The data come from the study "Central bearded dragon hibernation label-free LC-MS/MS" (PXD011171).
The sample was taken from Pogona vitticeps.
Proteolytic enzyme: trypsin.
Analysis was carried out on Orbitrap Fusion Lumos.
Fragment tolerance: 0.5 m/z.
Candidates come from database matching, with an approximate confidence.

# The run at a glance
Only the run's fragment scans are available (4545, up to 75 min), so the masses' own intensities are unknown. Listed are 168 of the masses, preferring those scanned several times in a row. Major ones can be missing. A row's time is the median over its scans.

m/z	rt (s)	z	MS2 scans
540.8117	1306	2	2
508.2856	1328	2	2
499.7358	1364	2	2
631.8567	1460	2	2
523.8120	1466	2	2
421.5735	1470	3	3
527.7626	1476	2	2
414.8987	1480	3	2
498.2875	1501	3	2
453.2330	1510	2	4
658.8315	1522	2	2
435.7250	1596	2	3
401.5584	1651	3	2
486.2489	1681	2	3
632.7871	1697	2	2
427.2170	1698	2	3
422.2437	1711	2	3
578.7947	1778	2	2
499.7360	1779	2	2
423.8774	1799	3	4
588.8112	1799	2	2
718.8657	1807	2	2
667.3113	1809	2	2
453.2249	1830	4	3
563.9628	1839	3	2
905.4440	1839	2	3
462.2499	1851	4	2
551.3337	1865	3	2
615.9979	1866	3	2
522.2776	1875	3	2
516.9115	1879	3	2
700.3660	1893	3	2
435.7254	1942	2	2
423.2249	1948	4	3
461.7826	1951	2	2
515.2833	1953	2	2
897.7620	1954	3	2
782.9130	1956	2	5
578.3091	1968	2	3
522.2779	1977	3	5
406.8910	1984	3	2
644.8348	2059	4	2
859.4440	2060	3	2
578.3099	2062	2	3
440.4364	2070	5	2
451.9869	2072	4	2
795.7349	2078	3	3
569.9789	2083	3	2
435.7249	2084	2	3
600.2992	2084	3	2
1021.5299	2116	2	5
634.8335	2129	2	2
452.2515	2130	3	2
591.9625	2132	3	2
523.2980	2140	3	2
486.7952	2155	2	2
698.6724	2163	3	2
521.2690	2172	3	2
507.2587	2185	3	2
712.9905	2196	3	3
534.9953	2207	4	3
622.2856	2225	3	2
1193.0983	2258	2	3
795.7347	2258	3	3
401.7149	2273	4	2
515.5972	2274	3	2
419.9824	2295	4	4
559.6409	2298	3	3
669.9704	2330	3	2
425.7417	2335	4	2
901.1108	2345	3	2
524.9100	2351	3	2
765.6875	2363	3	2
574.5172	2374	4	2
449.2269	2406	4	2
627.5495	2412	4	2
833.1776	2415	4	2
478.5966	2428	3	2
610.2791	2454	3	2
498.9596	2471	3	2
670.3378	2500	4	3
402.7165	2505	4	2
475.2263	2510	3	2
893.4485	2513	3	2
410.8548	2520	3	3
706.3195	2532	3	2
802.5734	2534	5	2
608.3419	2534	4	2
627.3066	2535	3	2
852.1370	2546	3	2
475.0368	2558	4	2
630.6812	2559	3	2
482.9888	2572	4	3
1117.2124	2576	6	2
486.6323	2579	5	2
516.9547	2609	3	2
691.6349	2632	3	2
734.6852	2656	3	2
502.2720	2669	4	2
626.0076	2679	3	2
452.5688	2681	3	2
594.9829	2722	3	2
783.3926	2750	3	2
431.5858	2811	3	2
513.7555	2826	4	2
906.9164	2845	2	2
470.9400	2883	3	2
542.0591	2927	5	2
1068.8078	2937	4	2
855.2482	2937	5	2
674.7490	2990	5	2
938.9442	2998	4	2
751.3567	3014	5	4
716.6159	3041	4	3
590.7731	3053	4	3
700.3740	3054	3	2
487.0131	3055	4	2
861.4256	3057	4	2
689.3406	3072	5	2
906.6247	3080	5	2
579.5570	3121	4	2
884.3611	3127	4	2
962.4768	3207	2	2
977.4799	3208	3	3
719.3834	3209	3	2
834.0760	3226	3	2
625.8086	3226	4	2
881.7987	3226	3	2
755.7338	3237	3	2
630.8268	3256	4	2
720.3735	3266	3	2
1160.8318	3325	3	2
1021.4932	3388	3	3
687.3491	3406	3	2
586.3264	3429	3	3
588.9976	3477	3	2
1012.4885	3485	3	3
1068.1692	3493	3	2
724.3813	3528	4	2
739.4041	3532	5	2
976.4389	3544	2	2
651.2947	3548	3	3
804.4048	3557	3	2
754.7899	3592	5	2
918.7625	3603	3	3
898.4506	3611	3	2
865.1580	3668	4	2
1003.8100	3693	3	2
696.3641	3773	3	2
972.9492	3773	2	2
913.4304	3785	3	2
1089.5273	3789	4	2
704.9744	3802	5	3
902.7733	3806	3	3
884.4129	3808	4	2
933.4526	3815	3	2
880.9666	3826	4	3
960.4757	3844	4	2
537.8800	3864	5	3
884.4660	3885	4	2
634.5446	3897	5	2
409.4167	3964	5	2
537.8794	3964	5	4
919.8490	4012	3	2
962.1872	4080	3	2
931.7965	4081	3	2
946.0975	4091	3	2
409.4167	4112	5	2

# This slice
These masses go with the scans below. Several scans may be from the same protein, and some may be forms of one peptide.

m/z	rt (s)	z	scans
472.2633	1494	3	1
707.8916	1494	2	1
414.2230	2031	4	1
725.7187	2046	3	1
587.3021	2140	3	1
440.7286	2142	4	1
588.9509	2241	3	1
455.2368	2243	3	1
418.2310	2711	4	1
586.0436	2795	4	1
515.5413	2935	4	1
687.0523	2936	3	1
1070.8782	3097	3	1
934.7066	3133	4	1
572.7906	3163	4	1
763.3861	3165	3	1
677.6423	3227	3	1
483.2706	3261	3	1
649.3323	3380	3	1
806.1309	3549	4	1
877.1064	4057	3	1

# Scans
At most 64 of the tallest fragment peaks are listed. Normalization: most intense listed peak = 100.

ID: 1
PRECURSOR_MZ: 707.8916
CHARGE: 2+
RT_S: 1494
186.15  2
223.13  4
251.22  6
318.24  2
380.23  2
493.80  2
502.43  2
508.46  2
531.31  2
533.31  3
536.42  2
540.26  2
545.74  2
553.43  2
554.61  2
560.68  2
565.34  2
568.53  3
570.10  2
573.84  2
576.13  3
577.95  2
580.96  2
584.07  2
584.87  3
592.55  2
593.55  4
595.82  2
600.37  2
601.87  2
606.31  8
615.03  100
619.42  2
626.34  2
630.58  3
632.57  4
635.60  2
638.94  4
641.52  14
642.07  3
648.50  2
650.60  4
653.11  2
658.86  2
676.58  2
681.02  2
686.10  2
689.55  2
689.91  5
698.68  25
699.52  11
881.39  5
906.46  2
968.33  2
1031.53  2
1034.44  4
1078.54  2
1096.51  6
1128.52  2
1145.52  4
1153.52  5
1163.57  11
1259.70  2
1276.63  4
Putative IDs:
#1 ADPKKTASRPTSR, fair, 80%
Protein: Microtubule-actin cross-linking factor 1 isoform X1 (MACF1, A0ABM5ETG1), if the peptide is right
Peak annotations: y11^2 at 615.03, prec-H2O^2 at 698.68, b6 at 641.52, y11-H2O^2 or y11-NH3^2 at 606.31, b11 at 1153.52, b10-H2O at 1034.44, b5 at 540.26

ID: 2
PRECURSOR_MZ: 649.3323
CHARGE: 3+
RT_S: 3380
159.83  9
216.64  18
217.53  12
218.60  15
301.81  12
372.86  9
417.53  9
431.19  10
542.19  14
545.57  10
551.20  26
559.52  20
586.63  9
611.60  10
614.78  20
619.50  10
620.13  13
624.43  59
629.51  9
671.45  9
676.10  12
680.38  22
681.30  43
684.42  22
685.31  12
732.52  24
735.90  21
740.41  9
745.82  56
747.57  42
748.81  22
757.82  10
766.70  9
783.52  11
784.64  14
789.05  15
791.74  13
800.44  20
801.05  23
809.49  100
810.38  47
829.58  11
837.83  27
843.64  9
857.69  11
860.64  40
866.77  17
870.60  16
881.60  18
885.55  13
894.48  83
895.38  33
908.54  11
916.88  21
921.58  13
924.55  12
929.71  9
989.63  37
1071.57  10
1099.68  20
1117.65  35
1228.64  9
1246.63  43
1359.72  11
Putative IDs:
#1 SAGLEEIEQELTTKQGGR, firm, 99%
Protein: BCAS3 microtubule associated cell migration factor isoform X1 (BCAS3, A0ABM5ENA6)
Peak annotations: y14^2 at 809.49, y16^2 at 894.48, y11 at 1246.63, y7 at 747.57, y8 at 860.64, y9 at 989.63, y10 at 1117.65, y12^2 at 680.38, y10^2 at 559.52, b8 or b15^2 at 829.58, y12 at 1359.72, y5 at 545.57, y4 at 417.53, y6-NH3 at 629.51, y8-NH3 at 843.64

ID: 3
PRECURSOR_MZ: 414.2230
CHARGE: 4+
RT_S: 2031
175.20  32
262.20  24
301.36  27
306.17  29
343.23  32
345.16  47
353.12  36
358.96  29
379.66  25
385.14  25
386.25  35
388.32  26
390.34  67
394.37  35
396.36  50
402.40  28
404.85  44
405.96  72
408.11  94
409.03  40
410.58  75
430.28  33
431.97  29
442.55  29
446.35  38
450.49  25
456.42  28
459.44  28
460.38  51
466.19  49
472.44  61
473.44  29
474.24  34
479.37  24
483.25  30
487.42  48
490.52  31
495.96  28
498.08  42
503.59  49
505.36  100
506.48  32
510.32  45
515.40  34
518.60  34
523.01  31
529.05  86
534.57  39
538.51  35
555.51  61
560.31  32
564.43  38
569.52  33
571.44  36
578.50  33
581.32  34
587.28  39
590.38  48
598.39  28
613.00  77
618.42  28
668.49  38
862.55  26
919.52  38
Putative IDs:
#1 KATEPAHGPFIDKSR, firm, 99%
Protein: Microtubule-actin cross-linking factor 1 isoform X1 (MACF1, A0ABM5ETG1)
Peak annotations: y4 at 505.36, y9^2 at 529.05, y11^2 at 613.00, y3 at 390.34, y8^2 at 460.38, y10^2 at 564.43, y8 at 919.52, b4 at 430.28, y4 iso1 at 506.48, y1 at 175.20, y7^2 at 431.97, a4 at 402.40, b6 at 598.39, y5 at 618.42, b3 at 301.36, y7 at 862.55, y2 at 262.20

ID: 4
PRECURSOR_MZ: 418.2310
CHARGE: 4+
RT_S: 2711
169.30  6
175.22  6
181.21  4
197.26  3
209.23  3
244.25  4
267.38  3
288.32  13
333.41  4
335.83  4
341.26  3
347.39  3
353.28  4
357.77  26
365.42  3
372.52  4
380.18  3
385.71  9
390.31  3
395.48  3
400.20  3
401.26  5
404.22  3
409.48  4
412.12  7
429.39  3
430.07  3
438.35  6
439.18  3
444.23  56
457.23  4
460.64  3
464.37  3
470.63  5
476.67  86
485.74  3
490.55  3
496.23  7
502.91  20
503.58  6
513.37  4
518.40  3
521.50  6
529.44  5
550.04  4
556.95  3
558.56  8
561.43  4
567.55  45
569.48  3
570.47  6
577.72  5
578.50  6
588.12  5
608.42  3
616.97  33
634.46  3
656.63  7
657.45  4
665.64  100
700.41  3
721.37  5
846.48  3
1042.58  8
Putative IDs:
#1 GGEPPVEFGRKVEIR, firm, 99%
Protein: Dihydropyrimidinase-related protein 2 (DPYSL2, A0A6J0VE68)
Peak annotations: y11^2 at 665.64, y12^3 at 476.67, y11^3 at 444.23, y9^2 at 567.55, y10^2 at 616.97, y8^2 at 502.91, y2 at 288.32, b11^3 at 385.71, y9-H2O^2 at 558.56, b5 at 438.35, y1 at 175.22, b3 at 244.25, y7^2 at 429.39, b4 at 341.26

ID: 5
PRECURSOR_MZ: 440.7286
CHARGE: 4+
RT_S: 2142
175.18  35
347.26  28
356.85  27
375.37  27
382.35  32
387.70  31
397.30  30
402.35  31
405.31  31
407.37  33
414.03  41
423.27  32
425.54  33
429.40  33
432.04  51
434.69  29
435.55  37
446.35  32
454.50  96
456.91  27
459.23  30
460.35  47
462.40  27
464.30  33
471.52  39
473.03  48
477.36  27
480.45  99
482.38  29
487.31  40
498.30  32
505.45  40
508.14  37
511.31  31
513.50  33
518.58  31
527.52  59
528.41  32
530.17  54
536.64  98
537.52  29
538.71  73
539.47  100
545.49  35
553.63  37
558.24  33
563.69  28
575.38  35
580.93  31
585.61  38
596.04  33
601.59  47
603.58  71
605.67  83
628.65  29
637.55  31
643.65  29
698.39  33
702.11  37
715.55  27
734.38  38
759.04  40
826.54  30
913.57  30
Putative IDs:
#1 ATGKEALQNLNDKSDR, firm, 99%
Protein: Dihydropyrimidinase-related protein 2 (DPYSL2, A0A6J0VE68)
Peak annotations: y4 at 505.45, b5 at 487.31, y6 at 734.38, y12^2 at 702.11, y1 at 175.18, y9^2 at 545.49, b6 at 558.24, y11^2 at 637.55, b9 at 913.57, a5 at 459.23, b12^2 or y11-H2O^2 at 628.65, y15^3 at 563.69, b13^3 or y12-H2O^3 at 462.40

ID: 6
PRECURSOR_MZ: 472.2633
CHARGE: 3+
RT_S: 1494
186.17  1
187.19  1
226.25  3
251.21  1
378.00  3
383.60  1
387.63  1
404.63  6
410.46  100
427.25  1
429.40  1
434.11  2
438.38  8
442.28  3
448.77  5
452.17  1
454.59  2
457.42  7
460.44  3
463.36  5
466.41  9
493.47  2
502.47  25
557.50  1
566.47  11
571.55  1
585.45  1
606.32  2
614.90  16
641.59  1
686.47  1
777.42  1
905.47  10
Putative IDs:
#1 ADPKKTASRPTSR, firm, 99%
Protein: Microtubule-actin cross-linking factor 1 isoform X1 (MACF1, A0ABM5ETG1)
Peak annotations: y11^3 at 410.46, y9^2 at 502.47, y11^2 at 614.90, y10^2 at 566.47, prec-H2O^3 at 466.41, y8^2 at 438.38, y12^3 at 448.77, y4 at 460.44, y4-H2O at 442.28

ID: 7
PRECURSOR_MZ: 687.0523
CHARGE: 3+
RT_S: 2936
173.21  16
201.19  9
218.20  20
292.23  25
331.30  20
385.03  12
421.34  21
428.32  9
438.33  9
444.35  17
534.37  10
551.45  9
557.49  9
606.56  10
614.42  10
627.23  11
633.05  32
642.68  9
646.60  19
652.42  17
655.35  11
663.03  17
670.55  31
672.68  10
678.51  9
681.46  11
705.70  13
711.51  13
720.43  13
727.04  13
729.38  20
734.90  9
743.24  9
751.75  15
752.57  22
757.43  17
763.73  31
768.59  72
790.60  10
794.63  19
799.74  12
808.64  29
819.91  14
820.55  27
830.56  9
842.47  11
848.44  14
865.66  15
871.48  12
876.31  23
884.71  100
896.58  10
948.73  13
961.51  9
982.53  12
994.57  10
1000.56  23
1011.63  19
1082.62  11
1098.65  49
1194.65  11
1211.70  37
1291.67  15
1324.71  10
Putative IDs:
#1 YKELGEKLSQDPNIIIAK, firm, 99%
Protein: Protein disulfide-isomerase (PDIA3, A0A6J0TDZ9)
Peak annotations: y16^2 at 884.71, y7 at 768.59, y10 at 1098.65, y11 at 1211.70, y17^3 at 633.05, y12^2 at 670.55, y14^2 at 763.73, b14^2 at 808.64, b2 at 292.23, b3 at 421.34, y3 at 331.30, y2 at 218.20, b11^2 at 646.60, y9 at 1011.63, y4 at 444.35, b11 at 1291.67, y15^2 at 819.91, b7 at 848.44, b6 at 720.43, y7^2 at 385.03, y11^2 at 606.56, y9-NH3 at 994.57, b4 at 534.37, y2-NH3 at 201.19, b8 at 961.51, y13^2 at 734.90, y5 at 557.49, b7-H2O at 830.56

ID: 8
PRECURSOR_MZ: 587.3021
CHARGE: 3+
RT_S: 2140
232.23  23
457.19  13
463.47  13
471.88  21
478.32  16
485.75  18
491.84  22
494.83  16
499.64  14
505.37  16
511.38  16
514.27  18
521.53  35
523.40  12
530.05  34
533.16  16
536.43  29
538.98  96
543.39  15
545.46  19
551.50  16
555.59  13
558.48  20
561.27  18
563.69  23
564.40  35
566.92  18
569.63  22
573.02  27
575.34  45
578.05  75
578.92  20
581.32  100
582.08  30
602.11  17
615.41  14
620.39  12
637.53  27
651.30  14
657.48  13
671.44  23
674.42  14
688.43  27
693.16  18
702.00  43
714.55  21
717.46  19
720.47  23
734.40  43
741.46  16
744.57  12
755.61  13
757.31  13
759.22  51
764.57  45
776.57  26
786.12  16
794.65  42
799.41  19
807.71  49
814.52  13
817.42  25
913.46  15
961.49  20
Same neutral mass as scan 5, in a different charge state and at about the same time. The peaks in common include scan 5's b9, y4, y6, y9^2, y11^2 and y12^2.
Putative IDs:
#1 ATGKEALQNLNDKSDR, firm, 99%
Protein: Dihydropyrimidinase-related protein 2 (DPYSL2, A0A6J0VE68)
Peak annotations: prec-H2O^3 at 581.32, y6 at 734.40, y12^2 at 702.00, y14^2 at 794.65, y14^3 at 530.05, y11^2 at 637.53, b7 at 671.44, y8 at 961.49, b8 at 799.41, y9^2 at 545.46, y4 at 505.37, b9 at 913.46, b9^2 at 457.19, y5 at 620.39

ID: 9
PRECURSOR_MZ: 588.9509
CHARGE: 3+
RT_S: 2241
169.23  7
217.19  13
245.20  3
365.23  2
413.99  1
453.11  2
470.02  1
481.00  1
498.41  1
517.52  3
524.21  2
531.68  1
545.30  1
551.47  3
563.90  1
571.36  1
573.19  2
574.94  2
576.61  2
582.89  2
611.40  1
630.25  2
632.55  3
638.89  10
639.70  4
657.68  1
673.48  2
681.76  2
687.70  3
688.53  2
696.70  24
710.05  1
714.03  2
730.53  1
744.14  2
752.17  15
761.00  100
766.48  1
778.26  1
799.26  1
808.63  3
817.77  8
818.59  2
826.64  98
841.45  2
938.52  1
Putative IDs:
#1 IMEDNEERMNRLSK, firm, 99%
Protein: Glutamate decarboxylase 2 (GAD2, A0A6J0UD59)
Peak annotations: y12^2 at 761.00, y13^2 at 826.64, y11^2 at 696.70, y12-H2O^2 or y12-NH3^2 at 752.17, a2 or y2-NH3 at 217.19, y10^2 at 638.89, y8^2 at 517.52, b2 at 245.20, y13^3 at 551.47, y7^2 at 453.11

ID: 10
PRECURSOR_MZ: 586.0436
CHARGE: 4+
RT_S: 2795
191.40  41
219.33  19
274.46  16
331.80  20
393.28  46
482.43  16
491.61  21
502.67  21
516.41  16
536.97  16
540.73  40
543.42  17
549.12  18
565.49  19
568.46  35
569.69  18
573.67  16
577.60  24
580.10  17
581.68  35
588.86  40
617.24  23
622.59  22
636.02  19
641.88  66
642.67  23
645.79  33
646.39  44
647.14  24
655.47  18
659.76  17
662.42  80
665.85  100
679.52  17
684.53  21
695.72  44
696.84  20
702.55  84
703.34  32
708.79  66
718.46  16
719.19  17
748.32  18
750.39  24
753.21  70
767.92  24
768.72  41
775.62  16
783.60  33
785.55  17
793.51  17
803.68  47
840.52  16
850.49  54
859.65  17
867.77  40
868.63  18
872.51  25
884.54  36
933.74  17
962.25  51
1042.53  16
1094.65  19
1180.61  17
Putative IDs:
#1 SMEAGMETPKVTTKGNYIEVR, firm, 99%
Protein: Protein phosphatase 1 regulatory subunit 29 (ELFN2, A0ABM5GEV4)
Peak annotations: y13^2 at 753.21, y19^3 at 708.79, y17^3 at 641.88, y7 at 850.49, y17^2 at 962.25, y14^2 at 803.68, y15^2 at 867.77, b18^3 at 647.14, y13^3 at 502.67, y5 at 679.52, y10 at 1180.61, y6 at 793.51, y16^2 at 933.74, y4 at 516.41

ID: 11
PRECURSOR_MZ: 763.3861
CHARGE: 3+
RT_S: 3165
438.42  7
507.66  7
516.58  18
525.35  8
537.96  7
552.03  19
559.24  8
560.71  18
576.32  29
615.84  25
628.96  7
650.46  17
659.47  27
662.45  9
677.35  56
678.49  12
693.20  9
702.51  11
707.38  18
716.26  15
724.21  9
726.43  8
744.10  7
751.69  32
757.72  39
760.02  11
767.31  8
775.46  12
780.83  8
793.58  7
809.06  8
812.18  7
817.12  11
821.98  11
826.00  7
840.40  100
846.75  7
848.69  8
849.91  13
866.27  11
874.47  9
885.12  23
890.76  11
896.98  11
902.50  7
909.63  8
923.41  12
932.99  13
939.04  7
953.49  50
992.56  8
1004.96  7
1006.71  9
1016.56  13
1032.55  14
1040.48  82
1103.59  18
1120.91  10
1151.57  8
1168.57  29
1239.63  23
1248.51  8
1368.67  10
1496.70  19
Putative IDs:
#1 QKDVAHLGAEAQSLYTWQSR, firm, 99%
Protein: Dihydropyrimidinase-related protein 2 (DPYSL2, A0A6J0VE68)
Peak annotations: y6 at 840.40, y8 at 1040.48, y5 at 677.35, y7 at 953.49, prec-H2O^3 at 757.72, y9 at 1168.57, y4 at 576.32, b12-H2O^2 at 615.84, y10 at 1239.63, y13 at 1496.70, b11-H2O^2 at 552.03, b11^2 at 560.71, b11-NH3 at 1103.59, b10-NH3 at 1032.55, y18^2 at 1016.56, y5 iso1 at 678.49, b7-NH3 at 775.46, y11 at 1368.67, y9-NH3 at 1151.57, b12 at 1248.51, y16^2 at 909.63, y4-NH3 at 559.24, b15^3 at 537.96, b9-H2O at 902.50, b18-H2O^2 at 1004.96

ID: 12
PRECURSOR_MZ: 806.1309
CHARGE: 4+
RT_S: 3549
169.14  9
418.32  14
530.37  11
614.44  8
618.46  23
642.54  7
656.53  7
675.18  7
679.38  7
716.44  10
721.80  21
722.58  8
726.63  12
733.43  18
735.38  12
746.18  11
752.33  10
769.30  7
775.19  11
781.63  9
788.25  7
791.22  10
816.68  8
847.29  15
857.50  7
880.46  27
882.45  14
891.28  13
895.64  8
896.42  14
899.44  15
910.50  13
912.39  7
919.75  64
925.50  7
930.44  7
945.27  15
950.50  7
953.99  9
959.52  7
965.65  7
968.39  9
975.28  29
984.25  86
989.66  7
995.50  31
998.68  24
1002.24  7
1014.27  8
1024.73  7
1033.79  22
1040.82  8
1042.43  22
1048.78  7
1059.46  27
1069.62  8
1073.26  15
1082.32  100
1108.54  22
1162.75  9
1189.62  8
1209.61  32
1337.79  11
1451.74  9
Putative IDs:
#1 QKFC(+57.02)GMFC(+57.02)PVEGSLENKTIDFDSLSVGR, firm, 99%
Protein: Dihydropyrimidinase-related protein 2 (DPYSL2, A0A6J0VE68)
Peak annotations: y20^2 at 1082.32, y18^2 at 984.25, y17^2 at 919.75, y11 at 1209.61, y9 at 995.50, b8 at 1059.46, y8 at 880.46, y6 at 618.46, b8-NH3 at 1042.43, y10 at 1108.54, y19^2 at 1033.79, b12^2 or y20^3 at 721.80, y7 at 733.43, y20-H2O^2 at 1073.26, b7 at 899.44, y15^2 at 847.29, y4 at 418.32, y16^2 at 891.28, y17-H2O^2 at 910.50, b6-NH3 at 735.38, y13^2 at 726.63, y21^3 at 775.19, b8^2 at 530.37, y12 at 1337.79, b6 at 752.33, y14^2 at 791.22, y7-NH3 at 716.44, y13 at 1451.74, b20^3 at 781.63, y19-H2O^2 at 1024.73, y18^3 at 656.53

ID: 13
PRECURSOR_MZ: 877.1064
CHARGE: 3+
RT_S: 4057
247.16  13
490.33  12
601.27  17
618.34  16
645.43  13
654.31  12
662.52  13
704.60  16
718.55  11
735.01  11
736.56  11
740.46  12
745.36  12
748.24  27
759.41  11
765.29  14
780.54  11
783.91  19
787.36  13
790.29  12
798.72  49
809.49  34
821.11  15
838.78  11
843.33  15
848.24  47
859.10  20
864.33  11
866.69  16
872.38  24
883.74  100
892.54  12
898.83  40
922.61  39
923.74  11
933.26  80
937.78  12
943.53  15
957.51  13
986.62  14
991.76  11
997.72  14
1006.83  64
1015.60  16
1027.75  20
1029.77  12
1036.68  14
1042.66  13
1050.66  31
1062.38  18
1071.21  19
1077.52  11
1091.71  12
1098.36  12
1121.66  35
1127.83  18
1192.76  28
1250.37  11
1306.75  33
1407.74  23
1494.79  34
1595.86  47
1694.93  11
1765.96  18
Putative IDs:
#1 MDENQFVAVTSTNAAKIFNLYPR, firm, 99%
Protein: Dihydropyrimidinase-related protein 2 (DPYSL2, A0A6J0VE68)
Peak annotations: y16^2 at 883.74, y17^2 at 933.26, y18^2 at 1006.83, y14^2 at 798.72, y15^2 at 848.24, y14 at 1595.86, y7 at 922.61, y9 at 1121.66, y6 at 809.49, y13 at 1494.79, y11 at 1306.75, y8 at 1050.66, y10 at 1192.76, b6-NH3 or y13^2 at 748.24, y12 at 1407.74, y20^2 at 1127.83, y16 at 1765.96, b5-NH3 at 601.27, y12^2 at 704.60, b5 at 618.34, y18-H2O^2 at 997.72, b6 at 765.29, b2 at 247.16, b12^2 or y5 at 662.52, b20^2 at 1098.36, b15^2 at 790.29, b4 at 490.33, y15 at 1694.93, y7 iso1 at 923.74, b7 at 864.33

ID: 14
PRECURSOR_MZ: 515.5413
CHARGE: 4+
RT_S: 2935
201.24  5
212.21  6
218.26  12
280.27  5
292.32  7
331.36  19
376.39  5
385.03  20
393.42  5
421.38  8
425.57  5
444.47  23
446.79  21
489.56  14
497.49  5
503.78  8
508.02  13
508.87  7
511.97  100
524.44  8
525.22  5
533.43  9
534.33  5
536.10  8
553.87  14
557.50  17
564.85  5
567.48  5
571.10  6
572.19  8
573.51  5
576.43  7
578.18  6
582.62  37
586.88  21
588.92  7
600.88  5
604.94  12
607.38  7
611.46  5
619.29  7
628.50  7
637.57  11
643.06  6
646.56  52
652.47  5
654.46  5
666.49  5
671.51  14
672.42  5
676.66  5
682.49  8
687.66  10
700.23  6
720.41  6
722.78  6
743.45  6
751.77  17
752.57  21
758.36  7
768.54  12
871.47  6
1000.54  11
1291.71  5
Same neutral mass as scan 7, at another charge and at about the same time. Recurring here: scan 7's b11, b11^2, y2, y3, y4, y5, y7 and y7^2.
Putative IDs:
#1 YKELGEKLSQDPNIIIAK, firm, 99%
Protein: Protein disulfide-isomerase (PDIA3, A0A6J0TDZ9)
Peak annotations: b11^2 at 646.56, y4 at 444.47, y7^2 at 385.03, y3 at 331.36, y5 at 557.50, b13^2 at 751.77, y6 at 671.51, y7 at 768.54, y2 at 218.26, b11-H2O^2 at 637.57, b3 at 421.38, b10^2 at 588.92, b2 at 292.32, b6 at 720.41, b11 at 1291.71, y6 iso1 at 672.42, y2-NH3 at 201.24

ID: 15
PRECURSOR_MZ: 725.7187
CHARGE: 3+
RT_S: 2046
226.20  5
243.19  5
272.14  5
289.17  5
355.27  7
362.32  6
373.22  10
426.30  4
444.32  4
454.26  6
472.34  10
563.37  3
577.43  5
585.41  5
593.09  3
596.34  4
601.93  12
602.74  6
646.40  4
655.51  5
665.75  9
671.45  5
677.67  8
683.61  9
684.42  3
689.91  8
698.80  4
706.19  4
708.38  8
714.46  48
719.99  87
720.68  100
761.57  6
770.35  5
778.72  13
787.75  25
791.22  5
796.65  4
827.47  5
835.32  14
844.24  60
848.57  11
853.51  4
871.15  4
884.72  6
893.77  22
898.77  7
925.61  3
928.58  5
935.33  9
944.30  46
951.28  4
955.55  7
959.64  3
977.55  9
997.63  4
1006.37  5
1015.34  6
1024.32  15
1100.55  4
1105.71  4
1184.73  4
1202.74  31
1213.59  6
Putative IDs:
#1 QC(+57.02)TVLENKPKESALSKSQK, firm, 99%
Protein: Protein phosphatase 1 regulatory subunit 1B (PPP1R1B, A0A6J0U2M2)
Peak annotations: prec-H2O^3 at 719.99, y15^2 at 844.24, y17^2 at 944.30, y11 at 1202.74, y14^2 at 787.75, y16^2 at 893.77, y18^2 at 1024.32, y14-H2O^2 at 778.72, y11^2 at 601.93, y8 at 848.57, b3-NH3 at 373.22, y17-H2O^2 at 935.33, y9 at 977.55, y12^2 at 665.75, b8-H2O at 955.55, y7 at 761.57, b7-H2O at 827.47, y5 at 577.43, b2 at 289.17, b2-NH3 at 272.14, y10 at 1105.71

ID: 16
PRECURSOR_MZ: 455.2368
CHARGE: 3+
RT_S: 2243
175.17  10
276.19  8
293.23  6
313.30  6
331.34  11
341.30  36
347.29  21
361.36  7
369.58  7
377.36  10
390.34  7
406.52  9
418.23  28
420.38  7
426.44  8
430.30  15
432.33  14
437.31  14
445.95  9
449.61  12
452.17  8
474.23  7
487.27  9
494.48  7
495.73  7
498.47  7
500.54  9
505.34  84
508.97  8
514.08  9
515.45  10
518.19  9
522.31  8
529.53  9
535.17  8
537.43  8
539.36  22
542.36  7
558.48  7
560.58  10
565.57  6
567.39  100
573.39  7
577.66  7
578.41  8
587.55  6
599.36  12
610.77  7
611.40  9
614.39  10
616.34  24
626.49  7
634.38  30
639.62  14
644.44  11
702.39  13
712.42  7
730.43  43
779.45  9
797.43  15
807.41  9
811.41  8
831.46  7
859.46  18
Putative IDs:
#1 RLAPEYESAATR, firm, 99%
Protein: Protein disulfide-isomerase (PDIA3, A0A6J0TDZ9)
Peak annotations: b5 at 567.39, y5 at 505.34, b6 at 730.43, b3 at 341.30, y6 at 634.38, y4 at 418.23, y6-H2O at 616.34, y3 at 347.29, b7 at 859.46, b7^2 at 430.30, y7 at 797.43, prec-H2O^3 at 449.61, y1 at 175.17, b9-H2O^2 at 500.54, y5-H2O at 487.27, y7-H2O at 779.45, y2 at 276.19, b6-H2O at 712.42, b4-H2O at 420.38, a3 at 313.30

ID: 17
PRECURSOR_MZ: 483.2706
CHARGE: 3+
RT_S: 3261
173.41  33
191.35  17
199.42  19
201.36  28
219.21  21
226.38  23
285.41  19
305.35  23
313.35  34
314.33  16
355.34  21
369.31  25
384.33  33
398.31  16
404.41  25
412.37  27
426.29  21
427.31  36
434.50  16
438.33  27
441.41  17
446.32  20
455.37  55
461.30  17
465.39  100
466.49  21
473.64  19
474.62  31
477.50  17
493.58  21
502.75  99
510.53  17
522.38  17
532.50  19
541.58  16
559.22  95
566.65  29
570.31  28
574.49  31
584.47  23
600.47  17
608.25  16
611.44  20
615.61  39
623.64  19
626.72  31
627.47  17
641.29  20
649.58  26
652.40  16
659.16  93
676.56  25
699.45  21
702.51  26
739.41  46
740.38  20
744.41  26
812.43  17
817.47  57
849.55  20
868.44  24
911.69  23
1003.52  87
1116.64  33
Putative IDs:
#1 MSIIWDKAVVTGK, firm, 99%
Protein: Dihydropyrimidinase-related protein 2 (DPYSL2, A0A6J0VE68)
Peak annotations: y9^2 at 502.75, y10^2 at 559.22, y12^2 at 659.16, y9 at 1003.52, y8 at 817.47, y11^2 at 615.61, y10 at 1116.64, y6 at 574.49, y7 at 702.51, b2 at 219.21, prec-H2O^3 at 477.50

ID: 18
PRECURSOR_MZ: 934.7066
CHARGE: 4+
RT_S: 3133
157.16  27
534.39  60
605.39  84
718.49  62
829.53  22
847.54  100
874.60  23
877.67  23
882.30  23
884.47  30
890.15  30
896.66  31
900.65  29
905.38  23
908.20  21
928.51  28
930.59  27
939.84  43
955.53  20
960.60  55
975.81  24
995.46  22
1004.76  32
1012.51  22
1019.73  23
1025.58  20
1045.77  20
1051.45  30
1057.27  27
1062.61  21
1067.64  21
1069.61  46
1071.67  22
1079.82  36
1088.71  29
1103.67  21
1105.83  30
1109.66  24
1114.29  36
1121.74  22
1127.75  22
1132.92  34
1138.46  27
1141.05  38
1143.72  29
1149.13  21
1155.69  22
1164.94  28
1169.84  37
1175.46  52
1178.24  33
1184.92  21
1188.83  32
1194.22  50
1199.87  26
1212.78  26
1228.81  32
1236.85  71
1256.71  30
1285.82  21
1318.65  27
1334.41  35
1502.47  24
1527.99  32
Putative IDs:
#1 NTQNFKPAPAPNTQNYATYREGYNVYGTESVKI, good, 90%
Protein: Glutamate receptor (GRIA3, A0ABM5EVZ5)
Peak annotations: b5 at 605.39, b10 at 1069.61, y16^2 at 939.84, y19^2 at 1114.29, y23^2 at 1334.41, y20^2 at 1178.24, y21^2 at 1228.81, y8 at 896.66, prec-H2O^4 at 930.59, y18^2 at 1057.27, y10 at 1109.66, b26^2 or y27^2 at 1502.47, y17^2 at 975.81, y9 at 995.46, y22^2 at 1285.82

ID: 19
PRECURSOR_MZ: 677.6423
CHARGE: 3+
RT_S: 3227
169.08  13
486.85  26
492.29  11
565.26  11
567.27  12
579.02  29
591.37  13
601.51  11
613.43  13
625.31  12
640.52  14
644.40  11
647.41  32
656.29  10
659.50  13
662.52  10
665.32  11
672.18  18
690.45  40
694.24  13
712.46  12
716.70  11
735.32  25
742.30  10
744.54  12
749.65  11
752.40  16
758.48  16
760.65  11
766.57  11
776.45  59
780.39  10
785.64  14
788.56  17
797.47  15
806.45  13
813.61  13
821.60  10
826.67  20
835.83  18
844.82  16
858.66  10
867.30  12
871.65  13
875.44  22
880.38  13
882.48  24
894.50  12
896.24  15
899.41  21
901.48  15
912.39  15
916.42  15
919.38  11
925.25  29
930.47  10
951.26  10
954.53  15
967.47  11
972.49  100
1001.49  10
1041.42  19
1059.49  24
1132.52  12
Compared with scan 12, the neutral mass is about 1190.59 Da lighter. Recurring here: scan 12's b6, b7 and b8. Moved by the same mass, divided by the ion's charge: scan 12's y20^2 to 486.85 (y9^2 here).
Putative IDs:
#1 QKFC(+57.02)GMFC(+57.02)PVEGSLENK, good, 90%
Protein: Dihydropyrimidinase-related protein 2 (DPYSL2, A0A6J0VE68)
Peak annotations: y9 at 972.49, y7 at 776.45, y6 at 647.41, b9^2 at 579.02, y9^2 at 486.85, b6-NH3 at 735.32, b8 at 1059.49, y8 at 875.44, b7 at 899.41, b6 at 752.40, y11^2 at 640.52, y10 at 1132.52, b14^2 at 821.60

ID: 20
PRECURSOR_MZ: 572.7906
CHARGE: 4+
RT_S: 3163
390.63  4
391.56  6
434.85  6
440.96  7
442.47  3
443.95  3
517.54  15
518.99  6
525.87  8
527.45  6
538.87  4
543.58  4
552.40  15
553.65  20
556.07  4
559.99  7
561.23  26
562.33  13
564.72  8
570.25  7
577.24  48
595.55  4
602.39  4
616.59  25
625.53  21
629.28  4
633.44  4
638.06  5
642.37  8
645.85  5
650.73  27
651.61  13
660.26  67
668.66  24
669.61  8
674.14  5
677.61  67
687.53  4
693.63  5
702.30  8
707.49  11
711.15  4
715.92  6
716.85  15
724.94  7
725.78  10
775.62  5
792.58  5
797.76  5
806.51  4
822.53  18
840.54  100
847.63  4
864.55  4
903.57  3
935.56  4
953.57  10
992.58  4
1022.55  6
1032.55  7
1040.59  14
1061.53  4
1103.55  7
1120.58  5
The same neutral mass as scan 11, at another charge and at about the same time. The peaks in common include that scan's y5, y6, y7 and y8.
Putative IDs:
#1 QKDVAHLGAEAQSLYTWQSR, good, 90%
Protein: Dihydropyrimidinase-related protein 2 (DPYSL2, A0A6J0VE68)
Peak annotations: y6 at 840.54, y5-NH3 or b13-NH3^2 at 660.26, y5 at 677.61, y15-H2O^3 at 577.24, b11^2 at 561.23, b13^2 at 668.66, y6-H2O at 822.53, y8 at 1040.59, y7 at 953.57, b14^2 at 724.94, y8-H2O at 1022.55, b7 at 792.58, b11 at 1120.58, y7-H2O at 935.56, b15^2 at 806.51, b9-NH3 at 903.57

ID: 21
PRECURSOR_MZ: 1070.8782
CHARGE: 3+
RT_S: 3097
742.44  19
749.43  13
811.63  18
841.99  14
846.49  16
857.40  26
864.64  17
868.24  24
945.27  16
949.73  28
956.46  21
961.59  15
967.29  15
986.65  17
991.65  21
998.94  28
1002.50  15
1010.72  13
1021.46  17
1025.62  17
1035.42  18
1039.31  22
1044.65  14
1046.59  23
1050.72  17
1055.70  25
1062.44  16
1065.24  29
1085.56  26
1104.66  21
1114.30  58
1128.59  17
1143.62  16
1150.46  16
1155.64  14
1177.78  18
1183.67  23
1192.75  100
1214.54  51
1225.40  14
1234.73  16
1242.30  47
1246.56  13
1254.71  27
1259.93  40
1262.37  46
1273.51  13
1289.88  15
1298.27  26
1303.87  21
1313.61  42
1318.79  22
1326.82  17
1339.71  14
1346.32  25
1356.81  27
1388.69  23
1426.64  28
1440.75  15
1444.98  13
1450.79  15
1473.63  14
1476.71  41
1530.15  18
Putative IDs:
#1 IGC(+57.02)IITAKKHPDADTLYVEEVDVGEANPR, good, 90%
Protein: Aminoacyl tRNA synthase complex-interacting multifunctional protein 1 isoform X3 (AIMP1, A0A6J0TWQ3)
Peak annotations: y11 at 1214.54, y12 at 1313.61, y13 at 1476.71, b18^2 at 998.94, b17^2 at 949.73, y8 at 857.40, y10 at 1085.56, b16^2 at 868.24, b13-NH3 at 1388.69, y9 at 956.46, b10-H2O or y20-H2O^2 at 1104.66, y7 at 742.44, b15^2 at 811.63, b21^2 or y21^2 at 1177.78, y26^2 at 1440.75

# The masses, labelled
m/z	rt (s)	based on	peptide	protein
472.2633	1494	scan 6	ADPKKTASRPTSR	MACF1
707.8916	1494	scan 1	ADPKKTASRPTSR (uncertain)	MACF1, if the peptide is right
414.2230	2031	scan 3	KATEPAHGPFIDKSR	MACF1
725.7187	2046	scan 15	QC(+57.02)TVLENKPKESALSKSQK	PPP1R1B
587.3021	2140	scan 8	ATGKEALQNLNDKSDR	DPYSL2
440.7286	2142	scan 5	ATGKEALQNLNDKSDR	DPYSL2
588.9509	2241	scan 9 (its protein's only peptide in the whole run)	IMEDNEERMNRLSK	GAD2 (rests on one peptide)
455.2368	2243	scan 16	RLAPEYESAATR	PDIA3
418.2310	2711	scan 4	GGEPPVEFGRKVEIR	DPYSL2
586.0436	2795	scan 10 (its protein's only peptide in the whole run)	SMEAGMETPKVTTKGNYIEVR	ELFN2 (rests on one peptide)
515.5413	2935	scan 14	YKELGEKLSQDPNIIIAK	PDIA3
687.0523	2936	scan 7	YKELGEKLSQDPNIIIAK	PDIA3
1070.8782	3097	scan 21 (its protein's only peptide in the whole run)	IGC(+57.02)IITAKKHPDADTLYVEEVDVGEANPR	AIMP1 (rests on one peptide)
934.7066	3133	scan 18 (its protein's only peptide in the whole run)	NTQNFKPAPAPNTQNYATYREGYNVYGTESVKI	GRIA3 (rests on one peptide)
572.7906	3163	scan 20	QKDVAHLGAEAQSLYTWQSR	DPYSL2
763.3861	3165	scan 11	QKDVAHLGAEAQSLYTWQSR	DPYSL2
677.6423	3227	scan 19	QKFC(+57.02)GMFC(+57.02)PVEGSLENK	DPYSL2
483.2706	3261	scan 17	MSIIWDKAVVTGK	DPYSL2
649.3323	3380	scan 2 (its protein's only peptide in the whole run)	SAGLEEIEQELTTKQGGR	BCAS3 (rests on one peptide)
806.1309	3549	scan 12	QKFC(+57.02)GMFC(+57.02)PVEGSLENKTIDFDSLSVGR	DPYSL2
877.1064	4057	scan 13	MDENQFVAVTSTNAAKIFNLYPR	DPYSL2

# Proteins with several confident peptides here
- Scans 3 and 6: 2 peptides of Microtubule-actin cross-linking factor 1 isoform X1 (MACF1, A0ABM5ETG1). These scans cover residues 7229-7243 and 7625-7637 of its 7706 residues. Scan 1 may belong here too.
- Scans 4, 5, 8, 11, 12, 13, 17, 19 and 20: 7 peptides of Dihydropyrimidinase-related protein 2 (DPYSL2, A0A6J0VE68). These scans cover residues 37-64, 75-94, 96-110, 112-127 and 473-508 of its 683 residues.
- Scans 7, 14 and 16: 2 peptides of Protein disulfide-isomerase (PDIA3, A0A6J0TDZ9). These scans cover residues 206-217 and 559-576 of its 651 residues.